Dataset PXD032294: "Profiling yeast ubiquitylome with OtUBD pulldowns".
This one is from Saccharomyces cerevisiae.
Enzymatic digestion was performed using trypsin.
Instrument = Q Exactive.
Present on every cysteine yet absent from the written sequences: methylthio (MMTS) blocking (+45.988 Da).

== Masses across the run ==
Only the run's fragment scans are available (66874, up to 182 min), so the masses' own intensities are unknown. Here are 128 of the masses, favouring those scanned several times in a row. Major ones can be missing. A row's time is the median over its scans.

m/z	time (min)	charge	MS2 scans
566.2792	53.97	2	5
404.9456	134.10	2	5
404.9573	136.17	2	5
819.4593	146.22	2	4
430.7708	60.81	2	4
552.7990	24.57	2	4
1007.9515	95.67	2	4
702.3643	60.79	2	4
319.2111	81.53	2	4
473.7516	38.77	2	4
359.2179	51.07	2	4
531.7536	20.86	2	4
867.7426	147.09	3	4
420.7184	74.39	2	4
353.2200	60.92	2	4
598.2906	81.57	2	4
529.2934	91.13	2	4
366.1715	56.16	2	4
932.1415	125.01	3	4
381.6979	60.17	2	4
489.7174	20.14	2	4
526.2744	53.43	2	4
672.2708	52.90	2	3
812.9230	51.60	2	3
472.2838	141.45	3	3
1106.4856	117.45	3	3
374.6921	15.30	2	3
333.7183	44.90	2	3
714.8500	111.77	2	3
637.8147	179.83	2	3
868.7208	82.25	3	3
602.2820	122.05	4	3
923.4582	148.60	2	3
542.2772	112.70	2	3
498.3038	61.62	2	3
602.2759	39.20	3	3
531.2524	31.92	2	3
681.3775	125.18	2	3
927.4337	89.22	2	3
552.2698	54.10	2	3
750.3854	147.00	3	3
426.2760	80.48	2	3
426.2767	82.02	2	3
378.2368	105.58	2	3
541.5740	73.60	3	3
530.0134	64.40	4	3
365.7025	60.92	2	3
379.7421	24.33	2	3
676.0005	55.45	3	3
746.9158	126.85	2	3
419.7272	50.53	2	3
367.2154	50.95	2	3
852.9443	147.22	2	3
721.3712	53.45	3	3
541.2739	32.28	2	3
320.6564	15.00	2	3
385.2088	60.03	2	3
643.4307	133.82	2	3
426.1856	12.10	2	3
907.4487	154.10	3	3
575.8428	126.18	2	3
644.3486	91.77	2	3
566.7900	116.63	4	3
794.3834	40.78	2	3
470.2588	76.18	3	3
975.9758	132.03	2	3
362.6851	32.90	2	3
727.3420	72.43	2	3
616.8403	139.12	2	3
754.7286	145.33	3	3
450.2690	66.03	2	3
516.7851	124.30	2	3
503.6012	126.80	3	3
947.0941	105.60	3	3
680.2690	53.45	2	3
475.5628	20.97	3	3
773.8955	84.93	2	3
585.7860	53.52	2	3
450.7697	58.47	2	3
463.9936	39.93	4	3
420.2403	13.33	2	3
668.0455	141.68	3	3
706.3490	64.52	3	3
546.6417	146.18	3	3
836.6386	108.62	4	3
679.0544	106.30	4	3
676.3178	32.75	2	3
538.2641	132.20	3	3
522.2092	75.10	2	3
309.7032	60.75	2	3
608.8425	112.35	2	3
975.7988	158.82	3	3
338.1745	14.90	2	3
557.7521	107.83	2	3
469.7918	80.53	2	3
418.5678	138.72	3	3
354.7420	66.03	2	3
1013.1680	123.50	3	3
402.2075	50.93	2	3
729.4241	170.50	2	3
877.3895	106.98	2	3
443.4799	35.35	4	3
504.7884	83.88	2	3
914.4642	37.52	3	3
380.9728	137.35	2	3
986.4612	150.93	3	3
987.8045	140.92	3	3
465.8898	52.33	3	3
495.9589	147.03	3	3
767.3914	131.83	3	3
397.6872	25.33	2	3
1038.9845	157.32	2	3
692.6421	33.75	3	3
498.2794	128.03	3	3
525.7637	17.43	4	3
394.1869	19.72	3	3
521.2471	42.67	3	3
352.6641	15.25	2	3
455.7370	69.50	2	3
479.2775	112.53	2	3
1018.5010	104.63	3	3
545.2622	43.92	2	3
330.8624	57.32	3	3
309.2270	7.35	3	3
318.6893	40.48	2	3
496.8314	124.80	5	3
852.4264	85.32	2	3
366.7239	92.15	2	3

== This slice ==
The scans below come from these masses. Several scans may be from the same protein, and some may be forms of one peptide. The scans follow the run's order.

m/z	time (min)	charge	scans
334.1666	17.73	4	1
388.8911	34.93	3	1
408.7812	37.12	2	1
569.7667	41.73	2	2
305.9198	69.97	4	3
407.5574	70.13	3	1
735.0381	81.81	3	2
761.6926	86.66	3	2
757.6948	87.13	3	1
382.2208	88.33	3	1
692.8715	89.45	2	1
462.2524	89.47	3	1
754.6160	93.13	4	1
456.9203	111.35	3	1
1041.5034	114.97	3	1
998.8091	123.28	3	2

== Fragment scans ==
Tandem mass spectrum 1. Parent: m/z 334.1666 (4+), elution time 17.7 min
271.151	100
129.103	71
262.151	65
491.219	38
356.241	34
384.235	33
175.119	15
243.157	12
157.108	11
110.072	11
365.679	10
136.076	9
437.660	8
Assignments:
157.108	y1-H2O
175.119	y1
243.157	a2
262.151	y2
271.151	b2
356.241	a3
365.679	y6-H2O^2
384.235	b3
491.219	y4
Likeliest peptide: RNLSDEKNDSR
ID confidence: near certain
Protein: Transposon Ty1-ER1 Gag-Pol polyprotein (TY1B-ER1, Q03612) (or a close relative)

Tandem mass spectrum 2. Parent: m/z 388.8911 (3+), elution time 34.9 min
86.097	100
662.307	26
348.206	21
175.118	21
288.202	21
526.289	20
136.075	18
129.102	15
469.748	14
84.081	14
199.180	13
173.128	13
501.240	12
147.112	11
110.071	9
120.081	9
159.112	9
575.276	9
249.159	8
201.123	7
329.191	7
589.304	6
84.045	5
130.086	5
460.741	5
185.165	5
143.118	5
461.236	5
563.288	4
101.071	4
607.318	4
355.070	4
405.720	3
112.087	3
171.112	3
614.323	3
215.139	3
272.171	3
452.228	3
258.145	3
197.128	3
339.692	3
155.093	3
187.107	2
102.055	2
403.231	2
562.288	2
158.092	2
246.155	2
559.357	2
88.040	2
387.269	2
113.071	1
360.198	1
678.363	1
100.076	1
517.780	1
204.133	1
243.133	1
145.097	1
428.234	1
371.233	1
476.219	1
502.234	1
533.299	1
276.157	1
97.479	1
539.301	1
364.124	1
Assignments:
84.045	imm(Q-NH3)
86.097	imm(L/I)
88.040	imm(D)
101.071	imm(Q)
110.071	imm(H)
112.087	imm(R-NH3)
158.092	y1-NH3
175.118	y1
199.180	a2
339.692	y5-NH3^2
348.206	y5^2
405.720	y6^2
428.234	y3-NH3
460.741	y7-H2O^2
461.236	y7-NH3^2
469.748	y7^2
517.780	y8-NH3^2
526.289	y8^2
589.304	b5-H2O
607.318	b5
Likeliest peptide: LLQDHINRR
ID confidence: near certain
Protein: Protein translocation protein SEC63 (SEC63, P14906)
Probably co-isolated: ISGDDIR, charge 2, m/z 388.20; its peaks: b2 201.123, b3 258.145, y2 288.202, y3 403.231, y5 575.276, y6 662.307

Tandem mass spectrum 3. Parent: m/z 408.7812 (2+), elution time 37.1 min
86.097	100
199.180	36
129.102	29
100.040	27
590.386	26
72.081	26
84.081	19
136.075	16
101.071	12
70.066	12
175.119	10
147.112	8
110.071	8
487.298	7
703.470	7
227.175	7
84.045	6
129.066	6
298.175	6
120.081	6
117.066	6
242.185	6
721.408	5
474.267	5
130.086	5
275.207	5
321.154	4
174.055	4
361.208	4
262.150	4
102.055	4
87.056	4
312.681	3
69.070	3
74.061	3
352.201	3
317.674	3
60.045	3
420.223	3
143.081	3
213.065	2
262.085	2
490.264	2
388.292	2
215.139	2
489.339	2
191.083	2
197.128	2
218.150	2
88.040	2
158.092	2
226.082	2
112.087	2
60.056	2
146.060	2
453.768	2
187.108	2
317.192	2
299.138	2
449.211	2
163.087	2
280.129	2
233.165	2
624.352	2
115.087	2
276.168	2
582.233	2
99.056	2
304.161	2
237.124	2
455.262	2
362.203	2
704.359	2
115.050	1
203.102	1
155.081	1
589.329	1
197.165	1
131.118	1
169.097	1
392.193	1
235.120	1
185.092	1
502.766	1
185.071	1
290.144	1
Assignments:
74.061	imm(T)
84.081	imm(K-NH3)
86.097	imm(L/I)
129.102	y1-H2O
130.086	y1-NH3
147.112	y1
199.180	a2
227.175	b2
275.207	y2
388.292	y3
489.339	y4
590.386	y5
703.470	y6
Likeliest peptide: IITTLKK
ID confidence: likely
Also possible: ILTTLKK - long shot
Protein: Transposon Ty1-ER1 Gag-Pol polyprotein (TY1B-ER1, Q03612) (or a close relative)

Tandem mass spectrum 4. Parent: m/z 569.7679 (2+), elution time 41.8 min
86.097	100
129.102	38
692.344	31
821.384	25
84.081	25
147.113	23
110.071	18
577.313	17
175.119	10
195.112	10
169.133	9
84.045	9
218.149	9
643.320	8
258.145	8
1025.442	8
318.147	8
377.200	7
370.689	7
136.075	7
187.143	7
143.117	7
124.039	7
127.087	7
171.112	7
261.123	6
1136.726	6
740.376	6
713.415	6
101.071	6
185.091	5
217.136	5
Assignments:
84.045	imm(E-H2O)
84.081	imm(K-NH3)
86.097	imm(L/I)
129.102	y1-H2O
143.117	a2
147.113	y1
171.112	b2
258.145	y2-H2O
318.147	b3
377.200	y3
577.313	y5
692.344	y6
821.384	y7
1025.442	y9
Likeliest peptide: LGM[+15.9949]EN[+0.9840]SLTEK
ID confidence: near certain
Protein: Transposon Ty1-ER1 Gag-Pol polyprotein (TY1B-ER1, Q03612) (or a close relative)

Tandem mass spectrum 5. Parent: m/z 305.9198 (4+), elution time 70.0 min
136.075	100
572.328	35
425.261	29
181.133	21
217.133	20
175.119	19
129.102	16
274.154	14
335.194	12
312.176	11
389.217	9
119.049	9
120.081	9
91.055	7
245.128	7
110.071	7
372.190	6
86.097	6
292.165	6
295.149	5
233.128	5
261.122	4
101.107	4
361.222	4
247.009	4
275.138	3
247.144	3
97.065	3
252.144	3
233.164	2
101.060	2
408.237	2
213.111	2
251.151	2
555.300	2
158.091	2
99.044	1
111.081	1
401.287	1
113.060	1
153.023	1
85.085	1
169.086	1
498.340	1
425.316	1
Assignments:
86.097	imm(L/I)
101.107	a1
110.071	imm(H)
120.081	imm(F)
136.075	imm(Y)
158.091	y1-NH3
175.119	y1
217.133	internal-PF-CO
233.128	y7^4
245.128	internal-PF
251.151	internal-IH
261.122	internal-YP
274.154	b2-H2O
275.138	b2-NH3
292.165	b2
295.149	y2-NH3
312.176	y2
335.194	y5^2
361.222	a3
372.190	b3-NH3
389.217	b3
408.237	y3-NH3
425.261	y3
555.300	y4-NH3
572.328	y4
Likeliest peptide: KYPYPFIHR
ID confidence: near certain
Protein: Transposon Ty1-ER1 Gag-Pol polyprotein (TY1B-ER1, Q03612) (or a close relative)

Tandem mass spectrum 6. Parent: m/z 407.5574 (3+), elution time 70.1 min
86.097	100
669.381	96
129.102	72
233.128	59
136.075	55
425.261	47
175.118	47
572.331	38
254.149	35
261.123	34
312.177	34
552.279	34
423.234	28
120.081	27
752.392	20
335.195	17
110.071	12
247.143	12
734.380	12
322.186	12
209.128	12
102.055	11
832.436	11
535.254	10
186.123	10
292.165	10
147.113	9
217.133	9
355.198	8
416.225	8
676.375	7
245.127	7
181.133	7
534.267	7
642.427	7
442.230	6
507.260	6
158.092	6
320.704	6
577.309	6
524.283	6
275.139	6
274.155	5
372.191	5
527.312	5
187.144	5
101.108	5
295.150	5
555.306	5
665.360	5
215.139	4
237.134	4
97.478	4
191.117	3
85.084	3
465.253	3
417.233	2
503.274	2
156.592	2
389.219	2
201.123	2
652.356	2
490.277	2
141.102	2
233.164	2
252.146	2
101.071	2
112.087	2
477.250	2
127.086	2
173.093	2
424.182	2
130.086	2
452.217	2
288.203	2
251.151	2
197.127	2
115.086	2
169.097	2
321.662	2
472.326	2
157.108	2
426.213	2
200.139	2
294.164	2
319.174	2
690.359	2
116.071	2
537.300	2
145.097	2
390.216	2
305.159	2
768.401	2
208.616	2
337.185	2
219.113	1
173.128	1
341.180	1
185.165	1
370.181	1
Same neutral mass as scan 5, in a different charge state and at about the same time. Recurring here: scan 5's b2, b3, y1, y2, y3, y4 and y5^2.
Assignments:
86.097	imm(L/I)
101.108	a1
110.071	imm(H)
112.087	imm(R-NH3)
120.081	imm(F)
136.075	imm(Y)
156.592	y2^2
157.108	y1-H2O
158.092	y1-NH3
175.118	y1
217.133	internal-PF-CO
233.128	internal-YP-CO
245.127	internal-PF
251.151	internal-IH
261.123	internal-YP
274.155	b2-H2O
275.139	b2-NH3
292.165	b2
294.164	y2-H2O
295.150	y2-NH3
312.177	y2
335.195	y5^2
372.191	b3-NH3
389.219	b3
425.261	y3
465.253	y7^2
524.283	a4
534.267	b4-H2O
535.254	b4-NH3
552.279	b4
555.306	y4-NH3
572.331	y4
652.356	y5-NH3
669.381	y5
Likeliest peptide: KYPYPFIHR
ID confidence: near certain
Protein: Transposon Ty1-ER1 Gag-Pol polyprotein (TY1B-ER1, Q03612) (or a close relative)

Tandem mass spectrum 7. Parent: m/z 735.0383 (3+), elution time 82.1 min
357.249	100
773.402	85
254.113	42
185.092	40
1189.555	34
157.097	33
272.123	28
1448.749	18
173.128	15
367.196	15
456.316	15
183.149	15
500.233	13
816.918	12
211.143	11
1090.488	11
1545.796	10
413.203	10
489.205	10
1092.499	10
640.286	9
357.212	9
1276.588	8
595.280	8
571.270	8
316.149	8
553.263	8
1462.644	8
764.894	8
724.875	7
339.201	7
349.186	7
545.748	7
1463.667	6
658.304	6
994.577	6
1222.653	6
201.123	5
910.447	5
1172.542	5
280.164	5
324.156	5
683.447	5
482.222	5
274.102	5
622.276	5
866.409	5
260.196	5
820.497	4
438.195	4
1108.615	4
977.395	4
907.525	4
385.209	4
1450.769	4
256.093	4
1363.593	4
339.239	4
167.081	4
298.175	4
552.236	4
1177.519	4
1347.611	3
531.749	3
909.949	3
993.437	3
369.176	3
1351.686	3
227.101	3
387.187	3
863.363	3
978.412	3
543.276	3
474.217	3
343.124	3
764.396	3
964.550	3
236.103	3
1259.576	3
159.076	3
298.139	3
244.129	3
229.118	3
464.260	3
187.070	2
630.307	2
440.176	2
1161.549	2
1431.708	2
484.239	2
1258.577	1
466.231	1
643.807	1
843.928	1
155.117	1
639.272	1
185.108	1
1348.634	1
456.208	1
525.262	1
Assignments:
157.097	a2
159.076	internal-AS
167.081	b2-H2O
173.128	internal-SI-CO
183.149	internal-PI-CO
185.092	b2
187.070	internal-DA
201.123	internal-SI
211.143	internal-PI
227.101	internal-PE
229.118	internal-ID
244.129	a3
254.113	b3-H2O
256.093	internal-DAS-H2O
260.196	y2
272.123	b3
274.102	internal-DAS
280.164	internal-PSI-H2O
298.139	internal-SID-H2O
298.175	internal-PSI
316.149	internal-SID
324.156	internal-PPE
339.239	y3-H2O
357.212	a4
357.249	y3
367.196	b4-H2O
385.209	b4
387.187	internal-SIDA
413.203	internal-PSID
438.195	internal-PPEN
456.316	y4
464.260	internal-HNIV
482.222	b5-H2O
484.239	internal-PSIDA
500.233	b5
543.276	a6
552.236	internal-PPENN
553.263	b6-H2O
571.270	b6
630.307	a7
639.272	internal-PPENNS
640.286	b7-H2O
658.304	b7
683.447	y6
724.875	y13^2
764.396	y14-H2O^2
764.894	y14-NH3^2
773.402	y14^2
816.918	y15^2
820.497	y7
843.928	y16-NH3^2
907.525	y8
909.949	y17^2
910.447	y17^2 13C
1108.615	y10
1222.653	y11
1351.686	y12
1431.708	y13-NH3
1448.749	y13
1545.796	y14
Likeliest peptide: SPSIDASPPENNSSHNIVPIK
ID confidence: near certain
Protein: Transposon Ty1-ER1 Gag-Pol polyprotein (TY1B-ER1, Q03612) (or a close relative)

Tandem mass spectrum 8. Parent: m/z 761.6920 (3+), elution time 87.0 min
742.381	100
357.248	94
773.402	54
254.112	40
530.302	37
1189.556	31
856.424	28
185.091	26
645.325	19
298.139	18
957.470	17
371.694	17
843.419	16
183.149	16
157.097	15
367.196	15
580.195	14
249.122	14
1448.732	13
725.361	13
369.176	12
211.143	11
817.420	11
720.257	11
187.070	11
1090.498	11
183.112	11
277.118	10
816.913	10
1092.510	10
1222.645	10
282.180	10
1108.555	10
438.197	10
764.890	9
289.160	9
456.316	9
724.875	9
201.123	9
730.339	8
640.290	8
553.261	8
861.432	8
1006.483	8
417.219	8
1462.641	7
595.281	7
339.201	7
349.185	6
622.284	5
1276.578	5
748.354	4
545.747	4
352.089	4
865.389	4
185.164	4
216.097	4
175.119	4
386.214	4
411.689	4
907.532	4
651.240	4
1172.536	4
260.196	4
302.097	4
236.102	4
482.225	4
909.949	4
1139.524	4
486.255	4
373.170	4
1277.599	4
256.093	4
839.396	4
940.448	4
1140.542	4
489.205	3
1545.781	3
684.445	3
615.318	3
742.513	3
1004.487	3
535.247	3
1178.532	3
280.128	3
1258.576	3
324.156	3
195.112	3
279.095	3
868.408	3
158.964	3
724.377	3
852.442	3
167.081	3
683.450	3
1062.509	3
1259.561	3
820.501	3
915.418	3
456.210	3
Against scan 7, the neutral mass is about 79.96 Da heavier. Recurring here: that scan's y7, y8, y11, y13, y13^2, y14^2, y15^2 and y17^2. Moved by the same mass: scan 7's b3 to 352.089, b5 to 580.195, b6 to 651.240.
Assignments:
167.081	b2-H3PO4
254.112	b3-H3PO4
260.196	y2
324.156	internal-PPE
352.089	b3
357.248	y3
367.196	b4-H3PO4
438.197	internal-PPEN
456.316	y4
482.225	b5-H3PO4
553.261	b6-H3PO4
580.195	b5
640.290	b7-H3PO4
651.240	b6
720.257	b7-H2O
724.875	y13^2
764.890	y14-NH3^2
773.402	y14^2
816.913	y15^2
817.420	y15^2 13C
820.501	y7
852.442	y16^2
865.389	b17-H3PO4^2
907.532	y8
909.949	y17^2
1222.645	y11
1448.732	y13
Likeliest peptide: S[+79.9663]PSIDASPPENNSSHNIVPIK
ID confidence: toss-up
Also possible: SPS[+79.9663]IDASPPENNSSHNIVPIK - toss-up
Protein: Transposon Ty1-ER1 Gag-Pol polyprotein (TY1B-ER1, Q03612) (or a close relative)

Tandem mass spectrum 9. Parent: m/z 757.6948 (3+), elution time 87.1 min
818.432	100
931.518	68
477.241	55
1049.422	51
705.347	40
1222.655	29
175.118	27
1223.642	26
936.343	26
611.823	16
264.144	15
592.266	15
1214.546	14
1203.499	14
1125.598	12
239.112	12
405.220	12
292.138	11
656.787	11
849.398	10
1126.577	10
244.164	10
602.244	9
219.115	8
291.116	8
Assignments:
175.118	y1
239.112	b2
292.138	internal-PGH
405.220	internal-LPGH
477.241	y5
592.266	y6
602.244	b11^2
611.823	y12^2
705.347	y7
818.432	y8
931.518	y9
936.343	b8
1049.422	b9
1125.598	y11
1203.499	b11
1222.655	y12
Likeliest peptide: HTNHSDDELPGHLLLDSGASR
ID confidence: near certain
Protein: Transposon Ty1-ER1 Gag-Pol polyprotein (TY1B-ER1, Q03612) (or a close relative)

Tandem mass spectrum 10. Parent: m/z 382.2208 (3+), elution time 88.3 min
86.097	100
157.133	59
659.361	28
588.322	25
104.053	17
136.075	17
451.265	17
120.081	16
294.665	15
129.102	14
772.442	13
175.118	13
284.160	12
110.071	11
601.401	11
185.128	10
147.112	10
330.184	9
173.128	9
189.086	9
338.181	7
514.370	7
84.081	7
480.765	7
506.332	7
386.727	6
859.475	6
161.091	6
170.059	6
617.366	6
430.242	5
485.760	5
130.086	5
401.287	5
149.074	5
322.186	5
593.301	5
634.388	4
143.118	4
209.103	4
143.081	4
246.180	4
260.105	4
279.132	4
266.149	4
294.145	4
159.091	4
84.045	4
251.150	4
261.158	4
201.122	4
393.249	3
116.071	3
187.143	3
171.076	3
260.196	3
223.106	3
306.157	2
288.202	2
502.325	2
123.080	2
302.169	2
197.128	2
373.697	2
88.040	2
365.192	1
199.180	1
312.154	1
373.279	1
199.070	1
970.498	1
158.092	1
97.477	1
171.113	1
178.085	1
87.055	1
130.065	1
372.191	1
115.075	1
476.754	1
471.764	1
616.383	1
Assignments:
86.097	imm(L/I)
110.071	imm(H)
136.075	imm(Y)
157.133	a2
158.092	y1-NH3
161.091	internal-TS-CO
171.076	internal-TS-H2O
173.128	internal-SL-CO
175.118	y1
185.128	b2
189.086	internal-TS
201.122	internal-SL
209.103	internal-AH
251.150	internal-HL
284.160	internal-LTS-H2O
294.665	y4^2
302.169	internal-LTS
322.186	internal-LAH
330.184	y5^2
338.181	y2
386.727	y6^2
430.242	y7^2
451.265	y3
471.764	y8-H2O^2
480.765	y8^2
588.322	y4
659.361	y5
772.442	y6
859.475	y7
Likeliest peptide: ALTSLAHLYR
ID confidence: near certain
Protein: General transcriptional corepressor CYC8 (CYC8, P14922)

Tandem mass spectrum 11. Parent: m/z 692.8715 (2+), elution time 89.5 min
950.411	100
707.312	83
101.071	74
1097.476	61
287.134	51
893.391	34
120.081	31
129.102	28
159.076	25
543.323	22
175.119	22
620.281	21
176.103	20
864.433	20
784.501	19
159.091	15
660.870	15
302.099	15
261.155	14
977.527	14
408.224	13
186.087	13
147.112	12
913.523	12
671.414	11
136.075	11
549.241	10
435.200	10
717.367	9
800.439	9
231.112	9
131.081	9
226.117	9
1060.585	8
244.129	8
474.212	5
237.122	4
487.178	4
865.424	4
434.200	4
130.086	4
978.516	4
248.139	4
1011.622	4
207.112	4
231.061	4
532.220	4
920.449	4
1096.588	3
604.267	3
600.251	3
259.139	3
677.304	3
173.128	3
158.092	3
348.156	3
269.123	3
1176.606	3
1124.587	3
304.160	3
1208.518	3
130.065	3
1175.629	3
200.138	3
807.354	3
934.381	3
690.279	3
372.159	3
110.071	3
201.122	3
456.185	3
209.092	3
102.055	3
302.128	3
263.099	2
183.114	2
Assignments:
120.081	imm(F)
129.102	y1-H2O
130.086	y1-NH3
147.112	y1
244.129	y2-NH3
261.155	y2
408.224	y3
660.870	prec-CH4SO^2
717.367	b6
800.439	b7-CH4SO
864.433	b7
913.523	b8-CH4SO
977.527	b8
1060.585	b9-CH4SO
1096.588	a9
1124.587	b9
Likeliest peptide: RVINSM[+15.9949]FIFNK
ID confidence: very likely
Protein: Transposon Ty1-ER1 Gag-Pol polyprotein (TY1B-ER1, Q03612) (or a close relative)

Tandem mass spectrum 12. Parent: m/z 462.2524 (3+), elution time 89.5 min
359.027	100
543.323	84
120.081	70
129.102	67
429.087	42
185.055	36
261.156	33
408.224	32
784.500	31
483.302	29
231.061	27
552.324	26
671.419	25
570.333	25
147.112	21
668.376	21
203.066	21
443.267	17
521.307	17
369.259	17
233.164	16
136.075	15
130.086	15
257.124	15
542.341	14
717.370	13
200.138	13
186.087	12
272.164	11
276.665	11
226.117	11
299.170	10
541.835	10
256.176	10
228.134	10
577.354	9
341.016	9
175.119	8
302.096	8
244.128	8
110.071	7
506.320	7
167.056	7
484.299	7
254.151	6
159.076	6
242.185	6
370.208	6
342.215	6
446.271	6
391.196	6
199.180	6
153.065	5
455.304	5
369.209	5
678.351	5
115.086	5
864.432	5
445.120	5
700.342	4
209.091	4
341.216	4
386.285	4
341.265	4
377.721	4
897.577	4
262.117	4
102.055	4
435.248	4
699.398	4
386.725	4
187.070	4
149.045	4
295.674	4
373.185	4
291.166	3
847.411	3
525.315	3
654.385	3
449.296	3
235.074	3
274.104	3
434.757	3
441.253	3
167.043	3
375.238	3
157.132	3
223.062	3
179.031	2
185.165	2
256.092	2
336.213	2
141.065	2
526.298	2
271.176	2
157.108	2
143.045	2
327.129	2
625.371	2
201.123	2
The same neutral mass as scan 11, at another charge and at about the same time. Shared peaks include scan 11's b6, b7, y1, y2 and y3.
Assignments:
120.081	b2-NH3^2
129.102	y1-H2O
130.086	y1-NH3
147.112	y1
244.128	y2-NH3
256.176	b2
261.156	y2
276.665	b5-H2O^2
341.265	a3
369.259	b3
391.196	y3-NH3
408.224	y3
483.302	b4
521.307	y4
542.341	a5
552.324	b5-H2O
570.333	b5
668.376	y5
700.342	b6-NH3
717.370	b6
847.411	b7-NH3
864.432	b7
Likeliest peptide: RVINSM[+15.9949]FIFNK
ID confidence: near certain
Protein: Transposon Ty1-ER1 Gag-Pol polyprotein (TY1B-ER1, Q03612) (or a close relative)

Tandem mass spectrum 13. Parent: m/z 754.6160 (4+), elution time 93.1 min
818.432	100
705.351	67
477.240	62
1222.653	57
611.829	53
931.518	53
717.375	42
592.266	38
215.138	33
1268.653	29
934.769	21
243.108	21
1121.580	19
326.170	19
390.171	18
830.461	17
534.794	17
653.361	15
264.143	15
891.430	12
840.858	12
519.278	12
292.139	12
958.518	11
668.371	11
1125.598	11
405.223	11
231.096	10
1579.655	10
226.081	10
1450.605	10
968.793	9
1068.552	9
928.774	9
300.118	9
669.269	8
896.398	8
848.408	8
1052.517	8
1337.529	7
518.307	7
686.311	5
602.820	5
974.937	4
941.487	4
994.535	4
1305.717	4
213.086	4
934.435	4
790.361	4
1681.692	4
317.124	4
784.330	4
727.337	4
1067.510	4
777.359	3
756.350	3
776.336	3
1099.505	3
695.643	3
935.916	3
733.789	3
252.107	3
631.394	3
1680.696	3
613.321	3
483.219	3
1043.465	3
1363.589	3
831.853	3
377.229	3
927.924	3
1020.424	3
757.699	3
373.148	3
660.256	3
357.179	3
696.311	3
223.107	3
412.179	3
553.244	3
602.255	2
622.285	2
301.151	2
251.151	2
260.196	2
Relative to scan 9, this peptide measures about 744.37 Da heavier. The peaks in common include that scan's y5, y6, y7, y8, y9, y11, y12 and y12^2. Shifted by that mass: that scan's b8 to 1680.696 (b15 here).
Assignments:
213.086	internal-TE-H2O
215.138	b2
231.096	internal-TE
251.151	internal-HL
252.107	internal-NH
292.139	internal-PGH
326.170	b3-H2O
405.223	internal-LPGH
477.240	y5
518.307	internal-PGHLL
534.794	y10^2
592.266	y6
602.820	y12-H2O^2
611.829	y12^2
613.321	b6-H2O
631.394	internal-PGHLLL
668.371	y13^2
695.643	b19^3
705.351	y7
757.699	y21^3
776.336	b14^2
818.432	y8
831.853	b15-H2O^2
840.858	b15^2
891.430	y17^2
931.518	y9
934.435	y26^3
1067.510	y20^2
1099.505	b20^2
1125.598	y11
1222.653	y12
1680.696	b15
1681.692	b15 13C
Likeliest peptide: LTESTVNHTNHSDDELPGHLLLDSGASR
ID confidence: near certain
Protein: Transposon Ty1-ER1 Gag-Pol polyprotein (TY1B-ER1, Q03612) (or a close relative)

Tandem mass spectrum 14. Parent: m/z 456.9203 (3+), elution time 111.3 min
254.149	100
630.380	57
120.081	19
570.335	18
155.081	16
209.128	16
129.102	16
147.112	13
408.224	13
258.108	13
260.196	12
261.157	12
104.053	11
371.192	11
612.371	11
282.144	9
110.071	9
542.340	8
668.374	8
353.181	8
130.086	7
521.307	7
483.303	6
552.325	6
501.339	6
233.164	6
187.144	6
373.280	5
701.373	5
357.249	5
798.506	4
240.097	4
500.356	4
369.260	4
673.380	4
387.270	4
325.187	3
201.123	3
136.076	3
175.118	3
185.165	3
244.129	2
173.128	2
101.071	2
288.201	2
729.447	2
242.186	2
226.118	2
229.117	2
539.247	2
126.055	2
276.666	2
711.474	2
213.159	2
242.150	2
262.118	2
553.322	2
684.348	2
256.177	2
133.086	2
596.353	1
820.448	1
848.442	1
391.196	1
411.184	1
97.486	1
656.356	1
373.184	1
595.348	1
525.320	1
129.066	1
Against scan 11, the neutral mass is about 15.99 Da lighter. Shared peaks include scan 11's y1, y2 and y3. Moved by the same mass: scan 11's b6 to 701.373, b7 to 848.442.
Assignments:
104.053	imm(M)
120.081	b2-NH3^2
129.102	y1-H2O
130.086	y1-NH3
147.112	y1
244.129	y2-NH3
256.177	b2
261.157	y2
276.666	b5-H2O^2
369.260	b3
391.196	y3-NH3
408.224	y3
483.303	b4
521.307	y4
542.340	a5
552.325	b5-H2O
570.335	b5
668.374	y5
673.380	a6
684.348	b6-NH3
701.373	b6
820.448	a7
848.442	b7
Likeliest peptide: RVINSMFIFNK
ID confidence: near certain
Protein: Transposon Ty1-ER1 Gag-Pol polyprotein (TY1B-ER1, Q03612) (or a close relative)

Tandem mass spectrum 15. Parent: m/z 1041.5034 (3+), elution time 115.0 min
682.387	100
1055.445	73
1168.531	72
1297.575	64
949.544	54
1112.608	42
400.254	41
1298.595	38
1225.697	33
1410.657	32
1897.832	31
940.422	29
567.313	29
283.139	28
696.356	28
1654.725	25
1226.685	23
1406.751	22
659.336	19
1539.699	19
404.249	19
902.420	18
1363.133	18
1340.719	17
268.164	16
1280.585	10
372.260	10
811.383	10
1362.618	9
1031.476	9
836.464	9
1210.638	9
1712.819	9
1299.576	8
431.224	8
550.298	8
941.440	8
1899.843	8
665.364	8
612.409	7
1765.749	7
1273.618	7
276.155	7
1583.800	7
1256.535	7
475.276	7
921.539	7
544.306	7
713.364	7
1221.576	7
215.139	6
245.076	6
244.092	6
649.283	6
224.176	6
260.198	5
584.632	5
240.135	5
Assignments:
224.176	b2-H2O
244.092	internal-DQ
245.076	internal-DE
268.164	internal-PGL
276.155	y2
283.139	internal-PGQ
372.260	a4
400.254	b4
404.249	y3
431.224	internal-PGLY
475.276	b10^2
550.298	internal-PGQPGL
567.313	y4
659.336	internal-PGLYID
665.364	b7-NH3
682.387	b7
696.356	y5
811.383	y6
836.464	b9
940.422	y7
949.544	b10
1055.445	y8
1112.608	b11
1168.531	y9
1225.697	b12
1297.575	y10
1340.719	b13
1410.657	y11
1539.699	y12
1583.800	b15
1654.725	y13
1765.749	y14-NH3
1897.832	y15
Likeliest peptide: KLSAPGQPGLYIDQDELEIDEDEYKEK
ID confidence: near certain
Protein: Transposon Ty1-ER1 Gag-Pol polyprotein (TY1B-ER1, Q03612) (or a close relative)

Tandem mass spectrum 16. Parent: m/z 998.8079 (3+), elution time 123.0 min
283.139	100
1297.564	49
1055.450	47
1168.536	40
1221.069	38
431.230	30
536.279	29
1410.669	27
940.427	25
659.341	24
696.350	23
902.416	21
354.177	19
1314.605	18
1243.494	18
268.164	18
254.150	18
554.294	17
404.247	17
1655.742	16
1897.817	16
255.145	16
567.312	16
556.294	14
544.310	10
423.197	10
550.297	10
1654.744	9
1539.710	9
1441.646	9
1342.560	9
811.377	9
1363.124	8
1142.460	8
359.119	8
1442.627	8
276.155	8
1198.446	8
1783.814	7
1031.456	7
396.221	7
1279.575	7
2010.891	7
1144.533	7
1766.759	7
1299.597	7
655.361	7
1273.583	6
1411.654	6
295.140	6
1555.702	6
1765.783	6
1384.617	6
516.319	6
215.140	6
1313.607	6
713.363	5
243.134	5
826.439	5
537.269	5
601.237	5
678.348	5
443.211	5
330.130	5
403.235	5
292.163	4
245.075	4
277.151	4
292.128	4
Compared with scan 15, the neutral mass is about 128.09 Da lighter. Shared peaks include scan 15's y7, y8, y9, y10, y11, y12, y13 and y15. Shifted by that mass: scan 15's b7 to 554.294 (b6 here).
Assignments:
215.140	internal-EL-CO
243.134	internal-EL
245.075	internal-DE
254.150	b3-H2O
268.164	internal-PGL
276.155	y2
283.139	internal-PGQ
292.163	internal-YK
354.177	internal-APGQ
359.119	internal-DQD
396.221	internal-QPGL
404.247	y3
431.230	internal-PGLY
536.279	b6-H2O
537.269	b6-NH3
544.310	internal-PGLYI
550.297	y4-NH3
554.294	b6
567.312	y4
659.341	internal-PGLYID
678.348	y5-H2O
696.350	y5
811.377	y6
940.427	y7
1055.450	y8
1168.536	y9
1221.069	y20^2
1279.575	y10-H2O
1297.564	y10
1313.607	y22^2
1410.669	y11
1539.710	y12
1654.744	y13
1655.742	y13 13C
1765.783	y14-NH3
1897.817	y15
2010.891	y16
Likeliest peptide: LSAPGQPGLYIDQDELEIDEDEYKEK
ID confidence: near certain
Protein: Transposon Ty1-ER1 Gag-Pol polyprotein (TY1B-ER1, Q03612) (or a close relative)

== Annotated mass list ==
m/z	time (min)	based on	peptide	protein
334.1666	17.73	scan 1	RNLSDEKNDSR	TY1B-ER1 (or a close relative)
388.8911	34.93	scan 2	LLQDHINRR	SEC63
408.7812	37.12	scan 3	IITTLKK (I or L uncertain)	TY1B-ER1 (or a close relative)
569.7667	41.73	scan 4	LGM[+15.9949]EN[+0.9840]SLTEK	TY1B-ER1 (or a close relative)
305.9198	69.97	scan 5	KYPYPFIHR	TY1B-ER1 (or a close relative)
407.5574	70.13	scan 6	KYPYPFIHR	TY1B-ER1 (or a close relative)
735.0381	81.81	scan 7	SPSIDASPPENNSSHNIVPIK	TY1B-ER1 (or a close relative)
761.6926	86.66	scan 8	S[+79.9663]PSIDASPPENNSSHNIVPIK (site uncertain)	TY1B-ER1 (or a close relative)
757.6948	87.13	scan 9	HTNHSDDELPGHLLLDSGASR	TY1B-ER1 (or a close relative)
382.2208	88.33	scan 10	ALTSLAHLYR	CYC8
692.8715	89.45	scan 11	RVINSM[+15.9949]FIFNK	TY1B-ER1 (or a close relative)
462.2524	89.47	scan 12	RVINSM[+15.9949]FIFNK	TY1B-ER1 (or a close relative)
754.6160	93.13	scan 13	LTESTVNHTNHSDDELPGHLLLDSGASR	TY1B-ER1 (or a close relative)
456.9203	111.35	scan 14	RVINSMFIFNK	TY1B-ER1 (or a close relative)
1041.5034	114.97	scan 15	KLSAPGQPGLYIDQDELEIDEDEYKEK	TY1B-ER1 (or a close relative)
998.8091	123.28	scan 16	LSAPGQPGLYIDQDELEIDEDEYKEK	TY1B-ER1 (or a close relative)

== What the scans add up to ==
- Scans 1, 3, 4, 5, 6, 7, 8, 9, 11, 12, 13, 14, 15 and 16: 10 peptides of Transposon Ty1-ER1 Gag-Pol polyprotein (TY1B-ER1, Q03612). These scans cover residues 362-372, 439-466, 592-600, 1093-1113, 1282-1292, 1442-1448, 1483-1492 and 1506-1532 of its 1755 residues. Each could also come from a close relative.